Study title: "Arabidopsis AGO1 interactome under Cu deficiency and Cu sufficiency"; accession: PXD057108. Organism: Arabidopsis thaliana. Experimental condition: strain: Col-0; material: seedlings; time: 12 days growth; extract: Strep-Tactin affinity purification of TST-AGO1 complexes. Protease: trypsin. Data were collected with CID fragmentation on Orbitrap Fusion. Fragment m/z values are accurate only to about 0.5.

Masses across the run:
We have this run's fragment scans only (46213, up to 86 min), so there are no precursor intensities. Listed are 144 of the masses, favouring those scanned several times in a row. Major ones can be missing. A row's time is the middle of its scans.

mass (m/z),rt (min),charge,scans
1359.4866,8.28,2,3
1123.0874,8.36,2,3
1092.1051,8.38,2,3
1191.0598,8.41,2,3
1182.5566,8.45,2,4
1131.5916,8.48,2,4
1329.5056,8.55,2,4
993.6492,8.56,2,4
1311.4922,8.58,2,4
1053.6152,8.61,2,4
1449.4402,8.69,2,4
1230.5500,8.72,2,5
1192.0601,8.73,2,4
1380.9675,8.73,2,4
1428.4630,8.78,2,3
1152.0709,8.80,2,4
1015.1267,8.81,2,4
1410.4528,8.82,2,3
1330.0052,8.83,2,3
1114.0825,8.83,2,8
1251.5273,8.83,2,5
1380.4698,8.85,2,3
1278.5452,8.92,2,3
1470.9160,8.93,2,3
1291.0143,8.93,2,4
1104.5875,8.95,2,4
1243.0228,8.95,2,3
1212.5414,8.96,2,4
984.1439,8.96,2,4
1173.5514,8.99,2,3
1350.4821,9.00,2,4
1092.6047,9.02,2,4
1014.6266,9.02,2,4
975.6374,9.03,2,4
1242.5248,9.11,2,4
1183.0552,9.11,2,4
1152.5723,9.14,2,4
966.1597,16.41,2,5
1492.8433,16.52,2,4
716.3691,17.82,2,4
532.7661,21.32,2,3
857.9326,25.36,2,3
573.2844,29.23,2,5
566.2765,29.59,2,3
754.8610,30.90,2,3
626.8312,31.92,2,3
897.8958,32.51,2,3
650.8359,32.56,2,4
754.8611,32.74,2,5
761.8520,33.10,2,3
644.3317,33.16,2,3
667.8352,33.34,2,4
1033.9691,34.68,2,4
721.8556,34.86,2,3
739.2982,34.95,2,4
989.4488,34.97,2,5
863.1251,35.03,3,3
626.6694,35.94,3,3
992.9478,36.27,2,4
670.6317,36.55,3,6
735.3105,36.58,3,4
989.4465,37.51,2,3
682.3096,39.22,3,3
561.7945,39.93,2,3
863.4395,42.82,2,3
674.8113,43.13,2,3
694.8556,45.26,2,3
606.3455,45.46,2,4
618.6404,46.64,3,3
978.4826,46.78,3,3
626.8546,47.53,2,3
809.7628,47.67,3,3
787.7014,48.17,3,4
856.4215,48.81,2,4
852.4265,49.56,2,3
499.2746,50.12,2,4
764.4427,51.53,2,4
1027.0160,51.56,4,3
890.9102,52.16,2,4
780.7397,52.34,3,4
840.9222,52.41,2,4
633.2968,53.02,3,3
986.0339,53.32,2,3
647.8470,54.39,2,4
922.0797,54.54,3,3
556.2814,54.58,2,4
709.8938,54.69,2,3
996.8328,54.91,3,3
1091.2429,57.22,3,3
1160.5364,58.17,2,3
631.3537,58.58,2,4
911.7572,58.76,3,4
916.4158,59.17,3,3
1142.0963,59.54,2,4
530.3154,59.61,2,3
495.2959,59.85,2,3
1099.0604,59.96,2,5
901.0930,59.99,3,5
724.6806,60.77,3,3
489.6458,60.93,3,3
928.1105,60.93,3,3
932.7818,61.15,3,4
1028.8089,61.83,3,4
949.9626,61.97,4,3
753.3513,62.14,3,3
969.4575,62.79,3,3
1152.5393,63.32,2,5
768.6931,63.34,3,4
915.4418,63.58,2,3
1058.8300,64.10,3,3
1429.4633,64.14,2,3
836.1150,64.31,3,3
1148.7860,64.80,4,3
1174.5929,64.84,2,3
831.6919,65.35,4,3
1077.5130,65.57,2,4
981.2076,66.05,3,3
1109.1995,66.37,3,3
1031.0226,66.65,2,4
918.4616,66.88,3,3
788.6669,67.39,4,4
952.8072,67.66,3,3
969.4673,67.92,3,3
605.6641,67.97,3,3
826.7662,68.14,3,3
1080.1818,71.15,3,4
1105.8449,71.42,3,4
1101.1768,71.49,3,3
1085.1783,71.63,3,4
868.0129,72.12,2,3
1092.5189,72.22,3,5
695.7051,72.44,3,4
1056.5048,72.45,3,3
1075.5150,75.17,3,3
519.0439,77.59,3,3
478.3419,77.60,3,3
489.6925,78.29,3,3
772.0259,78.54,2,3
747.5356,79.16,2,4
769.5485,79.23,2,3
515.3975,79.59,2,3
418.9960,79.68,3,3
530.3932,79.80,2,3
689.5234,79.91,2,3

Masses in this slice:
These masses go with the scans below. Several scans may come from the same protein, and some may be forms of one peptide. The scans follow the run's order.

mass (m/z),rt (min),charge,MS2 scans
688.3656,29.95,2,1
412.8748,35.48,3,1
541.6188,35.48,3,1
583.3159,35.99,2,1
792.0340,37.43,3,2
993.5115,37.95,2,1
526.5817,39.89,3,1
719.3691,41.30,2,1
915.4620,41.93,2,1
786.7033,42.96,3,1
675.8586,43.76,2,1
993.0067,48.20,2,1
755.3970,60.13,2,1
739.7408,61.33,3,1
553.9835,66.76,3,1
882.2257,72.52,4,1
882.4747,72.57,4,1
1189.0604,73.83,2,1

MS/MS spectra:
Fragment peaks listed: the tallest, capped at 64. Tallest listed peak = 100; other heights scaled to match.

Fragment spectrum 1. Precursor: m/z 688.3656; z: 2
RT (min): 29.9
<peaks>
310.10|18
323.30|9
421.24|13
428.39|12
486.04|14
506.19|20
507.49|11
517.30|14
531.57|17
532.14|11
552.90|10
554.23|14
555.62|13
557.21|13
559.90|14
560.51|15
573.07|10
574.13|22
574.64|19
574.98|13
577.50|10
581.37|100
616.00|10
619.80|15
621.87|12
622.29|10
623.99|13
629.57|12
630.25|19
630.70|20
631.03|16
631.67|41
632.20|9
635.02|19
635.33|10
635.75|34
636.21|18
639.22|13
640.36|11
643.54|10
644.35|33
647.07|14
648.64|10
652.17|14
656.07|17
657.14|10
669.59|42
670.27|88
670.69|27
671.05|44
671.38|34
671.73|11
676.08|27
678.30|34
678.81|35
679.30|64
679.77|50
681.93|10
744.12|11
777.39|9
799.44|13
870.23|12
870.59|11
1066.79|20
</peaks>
Fragment annotation: y2 310.10, y4 506.19, y11(2+) 581.37, b8 799.44, b9 870.23, precursor-H2O(2+) 679.30
Proposed sequence: VDVNGDKAAPVYK (99%)

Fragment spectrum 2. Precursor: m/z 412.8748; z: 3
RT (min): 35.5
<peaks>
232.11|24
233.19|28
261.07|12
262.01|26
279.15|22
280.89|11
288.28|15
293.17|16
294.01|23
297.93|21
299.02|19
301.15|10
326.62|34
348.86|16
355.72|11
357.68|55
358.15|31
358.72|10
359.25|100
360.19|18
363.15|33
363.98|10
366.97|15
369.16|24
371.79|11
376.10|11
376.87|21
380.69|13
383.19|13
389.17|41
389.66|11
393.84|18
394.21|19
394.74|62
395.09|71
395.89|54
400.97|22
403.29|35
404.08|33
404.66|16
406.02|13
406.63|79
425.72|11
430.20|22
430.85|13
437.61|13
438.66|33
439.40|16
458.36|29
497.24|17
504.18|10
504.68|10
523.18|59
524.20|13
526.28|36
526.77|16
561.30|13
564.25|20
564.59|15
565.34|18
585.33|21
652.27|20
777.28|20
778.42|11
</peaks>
Fragment annotation: y2 232.11, y3 363.15, y4 523.18, y5 652.27, y5(2+) 326.62, y6(2+) 383.19, y8(2+) 504.18, b3 359.25, b5 585.33, b5(2+) 293.17, b6(2+) 357.68, b7(2+) 437.61, b3 13C 360.19, y3 13C 363.98, y4 13C 524.20
Proposed sequence: TKELLEC[Carbamidomethyl]MGR (99%)

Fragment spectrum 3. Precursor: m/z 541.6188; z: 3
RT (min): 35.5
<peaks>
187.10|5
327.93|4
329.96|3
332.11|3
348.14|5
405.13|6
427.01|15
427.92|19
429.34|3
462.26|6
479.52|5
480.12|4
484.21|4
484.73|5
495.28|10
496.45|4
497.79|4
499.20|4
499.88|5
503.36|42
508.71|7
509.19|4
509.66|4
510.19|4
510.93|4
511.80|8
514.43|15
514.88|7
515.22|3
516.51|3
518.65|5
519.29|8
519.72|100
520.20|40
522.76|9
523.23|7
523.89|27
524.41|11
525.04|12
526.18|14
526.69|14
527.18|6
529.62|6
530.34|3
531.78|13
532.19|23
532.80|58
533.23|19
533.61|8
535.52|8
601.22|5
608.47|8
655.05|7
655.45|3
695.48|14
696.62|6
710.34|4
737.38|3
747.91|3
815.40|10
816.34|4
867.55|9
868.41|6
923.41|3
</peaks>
Fragment annotation: y4 495.28, y5 608.47, y6 695.48, y8(2+) 462.26, y9(2+) 511.80, y12(2+) 655.05, b6 601.22, b8 815.40, y4 13C 496.45, y6 13C 696.62, b8 13C 816.34
Proposed sequence: DAKGNDVDLSIYKGK (99%)

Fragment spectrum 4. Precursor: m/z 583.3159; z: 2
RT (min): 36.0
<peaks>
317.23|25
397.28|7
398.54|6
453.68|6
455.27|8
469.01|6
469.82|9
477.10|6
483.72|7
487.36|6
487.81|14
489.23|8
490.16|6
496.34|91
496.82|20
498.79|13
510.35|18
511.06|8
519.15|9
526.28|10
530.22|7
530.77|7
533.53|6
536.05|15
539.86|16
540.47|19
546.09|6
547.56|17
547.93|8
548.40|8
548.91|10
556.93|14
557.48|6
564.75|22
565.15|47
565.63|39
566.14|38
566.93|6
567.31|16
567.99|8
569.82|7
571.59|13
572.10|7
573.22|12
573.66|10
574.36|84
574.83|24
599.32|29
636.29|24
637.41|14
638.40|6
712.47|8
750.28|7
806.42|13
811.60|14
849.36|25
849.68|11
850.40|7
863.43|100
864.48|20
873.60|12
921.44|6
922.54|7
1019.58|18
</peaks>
Fragment annotation: y3 317.23, y5 489.23, y6 636.29, y8 806.42, y9 863.43, y10(2+) 496.34, y11(2+) 539.86, b6 530.22, b9 849.36, b11 1019.58, b11(2+) 510.35, precursor-H2O(2+) 574.36, y9 13C 864.48
Proposed sequence: SSKGGLFGDGIK (99%)

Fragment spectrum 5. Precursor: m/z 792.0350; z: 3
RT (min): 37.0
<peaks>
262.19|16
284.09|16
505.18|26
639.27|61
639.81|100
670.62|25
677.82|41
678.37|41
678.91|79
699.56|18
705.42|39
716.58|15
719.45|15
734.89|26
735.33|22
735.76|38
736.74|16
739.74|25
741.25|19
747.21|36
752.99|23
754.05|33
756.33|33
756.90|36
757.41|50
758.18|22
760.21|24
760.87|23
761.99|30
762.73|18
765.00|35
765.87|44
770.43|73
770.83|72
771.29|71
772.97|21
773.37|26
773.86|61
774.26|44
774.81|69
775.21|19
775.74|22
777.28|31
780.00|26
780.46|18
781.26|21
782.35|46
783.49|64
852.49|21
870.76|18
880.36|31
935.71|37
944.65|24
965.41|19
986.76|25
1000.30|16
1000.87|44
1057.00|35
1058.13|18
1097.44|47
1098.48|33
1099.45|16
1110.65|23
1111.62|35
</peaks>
Fragment annotation: y4 505.18, y7 852.49, y8 965.41, y11(2+) 639.81, y15(2+) 880.36, y17(2+) 1000.87, y18(2+) 1057.00, b2 262.19, b9 1097.44, b13(2+) 761.99, b16(2+) 935.71, y6 or b12(2+) 705.42, b9 13C 1098.48
Proposed sequence: TC[Carbamidomethyl]LLQNDHDPSKLM[Oxidation]AETPC[Carbamidomethyl]K (99%)

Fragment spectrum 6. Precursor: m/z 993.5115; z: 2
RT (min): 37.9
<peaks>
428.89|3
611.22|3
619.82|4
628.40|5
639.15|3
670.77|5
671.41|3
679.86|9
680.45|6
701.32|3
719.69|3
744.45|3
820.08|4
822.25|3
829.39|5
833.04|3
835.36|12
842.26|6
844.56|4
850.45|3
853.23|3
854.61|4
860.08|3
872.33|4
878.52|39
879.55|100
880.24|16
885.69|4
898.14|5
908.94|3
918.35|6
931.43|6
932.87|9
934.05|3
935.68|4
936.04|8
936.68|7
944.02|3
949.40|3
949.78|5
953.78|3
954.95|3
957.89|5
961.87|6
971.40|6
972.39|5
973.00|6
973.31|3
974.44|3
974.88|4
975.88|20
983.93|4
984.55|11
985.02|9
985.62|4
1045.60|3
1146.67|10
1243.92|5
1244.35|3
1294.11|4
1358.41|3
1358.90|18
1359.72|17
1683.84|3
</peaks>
Fragment annotation: y6 701.32, y7 829.39, y9 1045.60, y10 1146.67, y12 1358.90, y12(2+) 679.86, y16(2+) 879.55, y17(2+) 936.68, b6 628.40, b6-NH3 611.22, b8-H2O 822.25, precursor-H2O(2+) 984.55, y12 13C 1359.72
Proposed sequence: NIGLDDPDTSEKGLVEKR (99%)

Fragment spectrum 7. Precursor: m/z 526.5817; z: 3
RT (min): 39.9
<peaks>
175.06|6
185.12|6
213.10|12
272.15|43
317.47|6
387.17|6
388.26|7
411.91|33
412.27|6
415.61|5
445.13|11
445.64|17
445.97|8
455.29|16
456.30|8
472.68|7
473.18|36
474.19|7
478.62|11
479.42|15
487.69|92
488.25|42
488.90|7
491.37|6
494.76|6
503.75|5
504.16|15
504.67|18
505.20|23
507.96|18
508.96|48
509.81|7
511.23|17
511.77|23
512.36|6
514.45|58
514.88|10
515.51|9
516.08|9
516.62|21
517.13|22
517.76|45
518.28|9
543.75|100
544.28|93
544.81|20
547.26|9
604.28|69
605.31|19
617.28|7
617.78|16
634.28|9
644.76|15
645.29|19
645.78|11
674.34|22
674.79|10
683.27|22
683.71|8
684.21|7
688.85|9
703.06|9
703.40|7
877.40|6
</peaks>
Fragment annotation: y1 175.06, y2 272.15, y3 387.17, y4 547.26, y5 634.28, y7 877.40, y8(2+) 487.69, b2 213.10, b4 505.20, b5 604.28, b7(2+) 415.61, b8(2+) 473.18, b9(2+) 516.62, y5-NH3 617.28, b11-H2O(2+) 644.76, a2 185.12, y11(2+) or b6-H2O 683.27, b5 13C 605.31
Proposed sequence: IVEYVPENSC[Carbamidomethyl]DPR (99%)

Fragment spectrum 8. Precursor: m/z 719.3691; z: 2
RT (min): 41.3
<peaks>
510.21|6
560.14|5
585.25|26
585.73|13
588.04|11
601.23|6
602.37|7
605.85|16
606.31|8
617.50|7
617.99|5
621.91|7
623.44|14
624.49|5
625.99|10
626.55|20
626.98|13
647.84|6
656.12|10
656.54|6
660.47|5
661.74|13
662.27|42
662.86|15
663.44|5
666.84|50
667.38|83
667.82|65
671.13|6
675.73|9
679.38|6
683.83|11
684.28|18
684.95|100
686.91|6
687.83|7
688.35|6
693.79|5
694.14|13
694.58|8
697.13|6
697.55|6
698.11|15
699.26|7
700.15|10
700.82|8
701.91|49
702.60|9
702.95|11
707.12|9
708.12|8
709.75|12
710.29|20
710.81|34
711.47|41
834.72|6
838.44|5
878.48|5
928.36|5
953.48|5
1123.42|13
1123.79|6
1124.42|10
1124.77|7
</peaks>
Fragment annotation: y4 510.21, y5 623.44, y10 1123.42, y11(2+) 626.55, y12(2+) 662.27, b6 601.23, b7 700.15, b9 928.36, y5-NH3 606.31, precursor-H2O(2+) 710.81, y5 13C 624.49
Proposed sequence: DAKGNDVDLSIYK (90%)

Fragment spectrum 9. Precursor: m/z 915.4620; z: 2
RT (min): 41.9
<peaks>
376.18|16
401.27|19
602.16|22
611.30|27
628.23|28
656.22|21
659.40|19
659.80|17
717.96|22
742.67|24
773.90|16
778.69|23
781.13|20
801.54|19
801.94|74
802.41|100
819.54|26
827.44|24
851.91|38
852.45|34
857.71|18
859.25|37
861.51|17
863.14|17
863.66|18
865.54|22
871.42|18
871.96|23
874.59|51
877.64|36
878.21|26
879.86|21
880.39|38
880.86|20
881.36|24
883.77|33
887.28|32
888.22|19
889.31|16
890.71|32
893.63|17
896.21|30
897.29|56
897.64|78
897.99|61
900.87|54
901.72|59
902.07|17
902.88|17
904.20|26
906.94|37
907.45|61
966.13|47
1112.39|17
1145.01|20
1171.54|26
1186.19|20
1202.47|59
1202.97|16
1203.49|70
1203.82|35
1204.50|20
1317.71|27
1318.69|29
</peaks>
Against scan 6, this peptide measures about 156.10 Da lighter. Shared peaks include scan 6's b6. Moved by the same mass, divided by the ion's charge: that scan's y12 to 1202.47 (y11 here), y16(2+) to 801.94 (y15(2+) here).
Fragment annotation: y7 802.41, y11 1202.47, y12 1317.71, y12(2+) 659.40, y15(2+) 801.94, b6 628.23, y8-H2O 871.42, b6-NH3 611.30
Proposed sequence: NIGLDDPDTSEKGLVEK (90%)

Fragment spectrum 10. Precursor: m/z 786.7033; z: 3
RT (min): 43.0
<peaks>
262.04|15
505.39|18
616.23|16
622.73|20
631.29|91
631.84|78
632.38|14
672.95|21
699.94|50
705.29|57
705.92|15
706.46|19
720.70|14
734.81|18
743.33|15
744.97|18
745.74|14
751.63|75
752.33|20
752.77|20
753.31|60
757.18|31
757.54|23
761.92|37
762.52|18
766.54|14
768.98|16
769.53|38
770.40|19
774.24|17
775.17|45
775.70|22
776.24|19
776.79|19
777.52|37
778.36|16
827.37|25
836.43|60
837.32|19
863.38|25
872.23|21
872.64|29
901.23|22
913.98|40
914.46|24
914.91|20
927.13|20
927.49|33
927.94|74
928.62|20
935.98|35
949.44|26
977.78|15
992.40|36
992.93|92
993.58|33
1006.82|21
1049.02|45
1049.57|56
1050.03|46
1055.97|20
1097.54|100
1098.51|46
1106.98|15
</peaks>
Against scan 5, this peptide measures about 16.00 Da lighter. Shared peaks include scan 5's b2, b9, b13(2+) and y4. Shifted by that mass, divided by the ion's charge: that scan's b16(2+) to 927.49, y7 to 836.43, y8 to 949.44, y15(2+) to 872.23, y17(2+) to 992.93.
Fragment annotation: y4 505.39, y6 705.29, y7 836.43, y8 949.44, y11(2+) 631.29, y13(2+) 757.18, y15(2+) 872.23, y16(2+) 935.98, y17(2+) 992.93, y18(2+) 1049.02, y18(3+) 699.94, b2 262.04, b9 1097.54, b13(2+) 761.92, b16(2+) 927.49, b19(2+) 1106.98, b5 or y5-H2O 616.23, b7-H2O or b14(2+) 827.37, y7 13C 837.32, b9 13C 1098.51
Proposed sequence: TC[Carbamidomethyl]LLQNDHDPSKLMAETPC[Carbamidomethyl]K (99%)

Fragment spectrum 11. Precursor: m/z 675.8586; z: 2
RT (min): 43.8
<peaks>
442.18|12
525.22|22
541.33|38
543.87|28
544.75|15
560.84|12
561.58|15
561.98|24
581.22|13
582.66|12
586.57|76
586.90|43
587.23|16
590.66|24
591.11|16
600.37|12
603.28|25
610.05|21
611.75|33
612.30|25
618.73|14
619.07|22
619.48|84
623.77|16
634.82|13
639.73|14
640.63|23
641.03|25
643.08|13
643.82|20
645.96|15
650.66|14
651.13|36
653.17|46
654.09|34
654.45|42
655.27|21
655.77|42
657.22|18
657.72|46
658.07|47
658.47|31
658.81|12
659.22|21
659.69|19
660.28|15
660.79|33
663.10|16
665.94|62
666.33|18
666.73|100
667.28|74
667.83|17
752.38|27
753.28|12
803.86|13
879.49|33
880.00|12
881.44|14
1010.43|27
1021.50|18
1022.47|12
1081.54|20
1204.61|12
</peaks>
Fragment annotation: y4 525.22, y5 653.17, y6 752.38, y7 881.44, y8 1010.43, y9 1081.54, y9(2+) 541.33, y11(2+) 619.48, b11 1204.61, b6-H2O 581.22, b9-H2O 879.49, a5 442.18, precursor-H2O(2+) 666.73, y6 13C 753.28
Proposed sequence: LGVAEEVKAC[Carbamidomethyl]FK (99%)

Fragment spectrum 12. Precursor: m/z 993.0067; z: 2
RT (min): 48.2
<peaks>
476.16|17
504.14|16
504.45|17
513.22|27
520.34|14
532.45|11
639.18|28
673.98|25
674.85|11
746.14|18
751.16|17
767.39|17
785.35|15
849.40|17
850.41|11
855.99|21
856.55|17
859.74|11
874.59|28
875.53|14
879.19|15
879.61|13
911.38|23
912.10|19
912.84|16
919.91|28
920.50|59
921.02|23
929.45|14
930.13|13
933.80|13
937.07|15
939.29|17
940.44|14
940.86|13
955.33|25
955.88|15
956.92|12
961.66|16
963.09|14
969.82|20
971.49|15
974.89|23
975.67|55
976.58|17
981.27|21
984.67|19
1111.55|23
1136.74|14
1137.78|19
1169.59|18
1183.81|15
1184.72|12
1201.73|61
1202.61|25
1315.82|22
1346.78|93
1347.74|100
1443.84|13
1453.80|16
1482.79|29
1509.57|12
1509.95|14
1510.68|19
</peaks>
Fragment annotation: y5 532.45, y8 874.59, y10 1136.74, y12 1346.78, y12(2+) 673.98, y13 1509.95, b4 476.16, b5 639.18, b7 849.40, b9 1111.55, b12 1453.80, y9-H2O 971.49, b7 13C 850.41, y8 13C 875.53
Proposed sequence: FKAEYPIFDKVDVNGDK (90%)

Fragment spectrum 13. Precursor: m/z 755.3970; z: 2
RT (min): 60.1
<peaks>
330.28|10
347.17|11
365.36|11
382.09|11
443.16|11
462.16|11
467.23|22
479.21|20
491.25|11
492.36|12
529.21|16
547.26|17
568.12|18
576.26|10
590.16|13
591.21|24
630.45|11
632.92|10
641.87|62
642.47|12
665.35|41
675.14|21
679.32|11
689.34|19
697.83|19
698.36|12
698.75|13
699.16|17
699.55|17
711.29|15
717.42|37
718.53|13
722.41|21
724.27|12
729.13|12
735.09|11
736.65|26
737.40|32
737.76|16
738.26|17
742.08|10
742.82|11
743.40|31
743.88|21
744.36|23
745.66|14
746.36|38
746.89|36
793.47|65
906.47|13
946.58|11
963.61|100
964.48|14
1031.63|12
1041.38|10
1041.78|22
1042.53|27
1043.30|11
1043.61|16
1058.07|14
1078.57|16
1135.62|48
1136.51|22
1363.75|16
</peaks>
Fragment annotation: y3 365.36, y4 479.21, y5 665.35, y6 793.47, y7 906.47, y8 963.61, y9 1078.57, y10 1135.62, y11(2+) 641.87, y12(2+) 698.36, b6 547.26, b8 717.42, b10 1031.63, b13 1363.75, y8-NH3 946.58, b6-H2O 529.21, a7 576.26, a4 or y3-H2O 347.17, a8 or y12-H2O(2+) 689.34, precursor-H2O(2+) 746.36, b8 13C 718.53, y8 13C 964.48, y10 13C 1136.51
Proposed sequence: GGLFGDGIKWNFAK (99%)

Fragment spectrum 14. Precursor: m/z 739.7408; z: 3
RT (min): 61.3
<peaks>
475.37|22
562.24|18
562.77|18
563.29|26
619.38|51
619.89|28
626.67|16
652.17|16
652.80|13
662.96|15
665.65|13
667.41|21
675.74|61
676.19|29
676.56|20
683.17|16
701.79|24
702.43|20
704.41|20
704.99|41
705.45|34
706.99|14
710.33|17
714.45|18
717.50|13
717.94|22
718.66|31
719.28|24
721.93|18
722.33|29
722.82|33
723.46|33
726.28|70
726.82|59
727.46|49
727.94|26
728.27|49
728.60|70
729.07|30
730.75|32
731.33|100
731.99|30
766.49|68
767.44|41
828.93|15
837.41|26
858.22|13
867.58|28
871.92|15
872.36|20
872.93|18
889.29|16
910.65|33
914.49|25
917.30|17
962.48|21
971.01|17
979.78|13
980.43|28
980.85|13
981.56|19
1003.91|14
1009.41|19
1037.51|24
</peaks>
Fragment annotation: y4 475.37, y5 562.24, y7 766.49, y8 867.58, b7 914.49, b10(2+) 619.38, b11(2+) 676.19, b12(2+) 726.28, b15(2+) 872.36, y7 13C 767.44
Proposed sequence: C[Carbamidomethyl]IQRLDQPIILTGFSTLNK (90%)

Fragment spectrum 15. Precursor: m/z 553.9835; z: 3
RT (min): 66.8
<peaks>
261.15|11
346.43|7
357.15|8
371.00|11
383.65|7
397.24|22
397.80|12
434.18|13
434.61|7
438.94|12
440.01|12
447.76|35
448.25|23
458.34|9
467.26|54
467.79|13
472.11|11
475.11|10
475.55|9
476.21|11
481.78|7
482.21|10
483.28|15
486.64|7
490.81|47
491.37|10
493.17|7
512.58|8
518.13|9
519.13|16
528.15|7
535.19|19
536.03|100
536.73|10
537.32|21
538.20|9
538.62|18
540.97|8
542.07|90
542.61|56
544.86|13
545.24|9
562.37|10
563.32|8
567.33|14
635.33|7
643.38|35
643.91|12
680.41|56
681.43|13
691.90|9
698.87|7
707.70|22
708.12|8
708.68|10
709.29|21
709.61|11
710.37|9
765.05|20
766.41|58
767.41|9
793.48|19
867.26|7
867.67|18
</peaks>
Against scan 14, this peptide measures about 557.27 Da lighter. The peaks in common include that scan's y5 and y7. Shifted by that mass, divided by the ion's charge: scan 14's b7 to 357.15 (b3 here), b11(2+) to 397.24 (b7(2+) here), b12(2+) to 447.76 (b8(2+) here).
Fragment annotation: y2 261.15, y5 562.37, y6 709.29, y7 766.41, y7(2+) 383.65, y8(2+) 434.18, y9(2+) 490.81, b3 357.15, b5 567.33, b6 680.41, b7 793.48, b7(2+) 397.24, b8(2+) 447.76, b9(2+) 476.21, y9-H2O(2+) 481.78, b8-H2O(2+) 438.94, b9-H2O(2+) 467.26, b10-H2O(2+) 540.97, b6 13C 681.43, y7 13C 767.41
Proposed sequence: LDQPIILTGFSTLNK (99%)

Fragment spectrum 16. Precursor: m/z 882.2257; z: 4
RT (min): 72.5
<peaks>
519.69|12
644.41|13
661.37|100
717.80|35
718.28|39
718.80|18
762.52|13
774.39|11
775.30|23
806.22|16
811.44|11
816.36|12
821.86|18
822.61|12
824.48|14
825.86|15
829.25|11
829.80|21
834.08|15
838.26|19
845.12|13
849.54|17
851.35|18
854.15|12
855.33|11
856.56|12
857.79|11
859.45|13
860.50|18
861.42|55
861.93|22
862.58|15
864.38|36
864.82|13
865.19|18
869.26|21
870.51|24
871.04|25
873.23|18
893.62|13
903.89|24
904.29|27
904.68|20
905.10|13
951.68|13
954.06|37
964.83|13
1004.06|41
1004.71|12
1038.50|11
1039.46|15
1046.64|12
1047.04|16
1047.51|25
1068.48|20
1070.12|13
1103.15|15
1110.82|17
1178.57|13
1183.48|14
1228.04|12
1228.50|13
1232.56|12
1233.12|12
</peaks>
Fragment annotation: y9 1038.50, y12(2+) 661.37, y13(2+) 717.80, y18(2+) 1004.06, y22(2+) 1232.56, b18(2+) 860.50, b21(2+) 1046.64, b22(2+) 1103.15
Proposed sequence: AKLGGIPVGVVAVETQTVMQIIPADPGQLDSHER (90%)

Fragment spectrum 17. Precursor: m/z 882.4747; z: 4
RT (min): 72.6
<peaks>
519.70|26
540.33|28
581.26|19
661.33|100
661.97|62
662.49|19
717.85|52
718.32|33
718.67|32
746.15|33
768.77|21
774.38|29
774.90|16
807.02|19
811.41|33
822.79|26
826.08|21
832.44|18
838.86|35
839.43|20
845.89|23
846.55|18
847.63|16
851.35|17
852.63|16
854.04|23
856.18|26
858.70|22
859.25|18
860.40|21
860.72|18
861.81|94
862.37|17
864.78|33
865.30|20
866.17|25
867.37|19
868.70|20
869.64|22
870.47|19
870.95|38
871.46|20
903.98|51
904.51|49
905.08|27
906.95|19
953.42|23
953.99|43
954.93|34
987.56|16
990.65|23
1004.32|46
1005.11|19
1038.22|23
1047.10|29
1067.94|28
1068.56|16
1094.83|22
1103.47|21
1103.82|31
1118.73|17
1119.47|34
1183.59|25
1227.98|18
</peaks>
Compared with scan 16, the neutral mass is about 1.00 Da heavier. Recurring here: that scan's b18(2+), b21(2+), y12(2+), y13(2+) and y18(2+).
Fragment annotation: y12(2+) 661.33, y13(2+) 717.85, y16(2+) 904.51, y17(2+) 953.99, y18(2+) 1004.32, y19(2+) 1068.56, y20(2+) 1119.47, y21(2+) 1183.59, b6 540.33, b17(2+) 811.41, b18(2+) 860.72, b20(2+) 990.65, b21(2+) 1047.10, b22(2+) 1103.82
Proposed sequence: AKLGGIPVGVVAVETQTVMQ[Deamidated]IIPADPGQLDSHER (60%); AKLGGIPVGVVAVETQTVMQIIPADPGQLDSHER selected as M+1 (15%); AKLGGIPVGVVAVETQ[Deamidated]TVMQIIPADPGQLDSHER (10%)

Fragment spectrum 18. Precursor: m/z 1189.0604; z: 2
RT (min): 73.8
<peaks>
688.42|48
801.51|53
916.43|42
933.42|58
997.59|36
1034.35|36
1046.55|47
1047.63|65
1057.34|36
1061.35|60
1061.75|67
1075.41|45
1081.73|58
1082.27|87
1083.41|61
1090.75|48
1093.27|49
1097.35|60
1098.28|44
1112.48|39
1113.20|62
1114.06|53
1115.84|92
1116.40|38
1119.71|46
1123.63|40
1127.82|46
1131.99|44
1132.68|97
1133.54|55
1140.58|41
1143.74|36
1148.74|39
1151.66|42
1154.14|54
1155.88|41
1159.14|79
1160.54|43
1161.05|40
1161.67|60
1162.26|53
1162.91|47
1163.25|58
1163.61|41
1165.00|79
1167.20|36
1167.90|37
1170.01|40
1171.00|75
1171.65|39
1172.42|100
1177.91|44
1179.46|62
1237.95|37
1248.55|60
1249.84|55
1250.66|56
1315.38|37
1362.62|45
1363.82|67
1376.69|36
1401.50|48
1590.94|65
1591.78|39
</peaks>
Fragment annotation: y6 688.42, y7 801.51, y9 1061.35, y10 1160.54, y12 1362.62, b10 1116.40
Proposed sequence: VEVNAEDEETTVEMILEEAAR (90%)

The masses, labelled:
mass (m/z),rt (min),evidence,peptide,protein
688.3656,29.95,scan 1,VDVNGDKAAPVYK,GPX6
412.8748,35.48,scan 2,TKELLEC[Carbamidomethyl]MGR,ACC1
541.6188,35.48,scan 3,DAKGNDVDLSIYKGK,GPX6
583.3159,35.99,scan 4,SSKGGLFGDGIK,GPX6
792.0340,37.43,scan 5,TC[Carbamidomethyl]LLQNDHDPSKLM[Oxidation]AETPC[Carbamidomethyl]K,ACC1 (or a close relative)
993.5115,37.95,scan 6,NIGLDDPDTSEKGLVEKR,ACC1
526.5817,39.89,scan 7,IVEYVPENSC[Carbamidomethyl]DPR,ACC1
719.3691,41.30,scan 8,DAKGNDVDLSIYK,GPX6
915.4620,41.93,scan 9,NIGLDDPDTSEKGLVEK,ACC1
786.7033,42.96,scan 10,TC[Carbamidomethyl]LLQNDHDPSKLMAETPC[Carbamidomethyl]K,ACC1 (or a close relative)
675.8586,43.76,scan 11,LGVAEEVKAC[Carbamidomethyl]FK,ACC1 (or a close relative)
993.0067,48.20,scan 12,FKAEYPIFDKVDVNGDK,GPX6
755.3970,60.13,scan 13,GGLFGDGIKWNFAK,GPX6
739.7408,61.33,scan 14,C[Carbamidomethyl]IQRLDQPIILTGFSTLNK,ACC1 (or a close relative)
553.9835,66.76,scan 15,LDQPIILTGFSTLNK,ACC1 (or a close relative)
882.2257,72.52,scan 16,AKLGGIPVGVVAVETQTVMQIIPADPGQLDSHER,ACC1
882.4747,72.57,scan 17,AKLGGIPVGVVAVETQTVMQ[Deamidated]IIPADPGQLDSHER (modification uncertain),ACC1
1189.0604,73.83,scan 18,VEVNAEDEETTVEMILEEAAR,ACC1

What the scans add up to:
- Scans 1, 3, 4, 8, 12 and 13: 6 peptides of Probable phospholipid hydroperoxide glutathione peroxidase 6, mitochondrial (GPX6, O48646). These scans cover residues 80-94, 156-178 and 182-198 of its 232 residues.
- Scans 2, 5, 6, 7, 9, 10, 11, 14, 15, 16, 17 and 18: 10 peptides of Acetyl-CoA carboxylase 1 (ACC1, Q38970). These scans cover residues 667-686, 1113-1130, 1391-1411, 1642-1653, 1755-1773, 1839-1851, 1890-1923 and 2044-2053 of its 2254 residues. 4 of the peptides could also come from a close relative.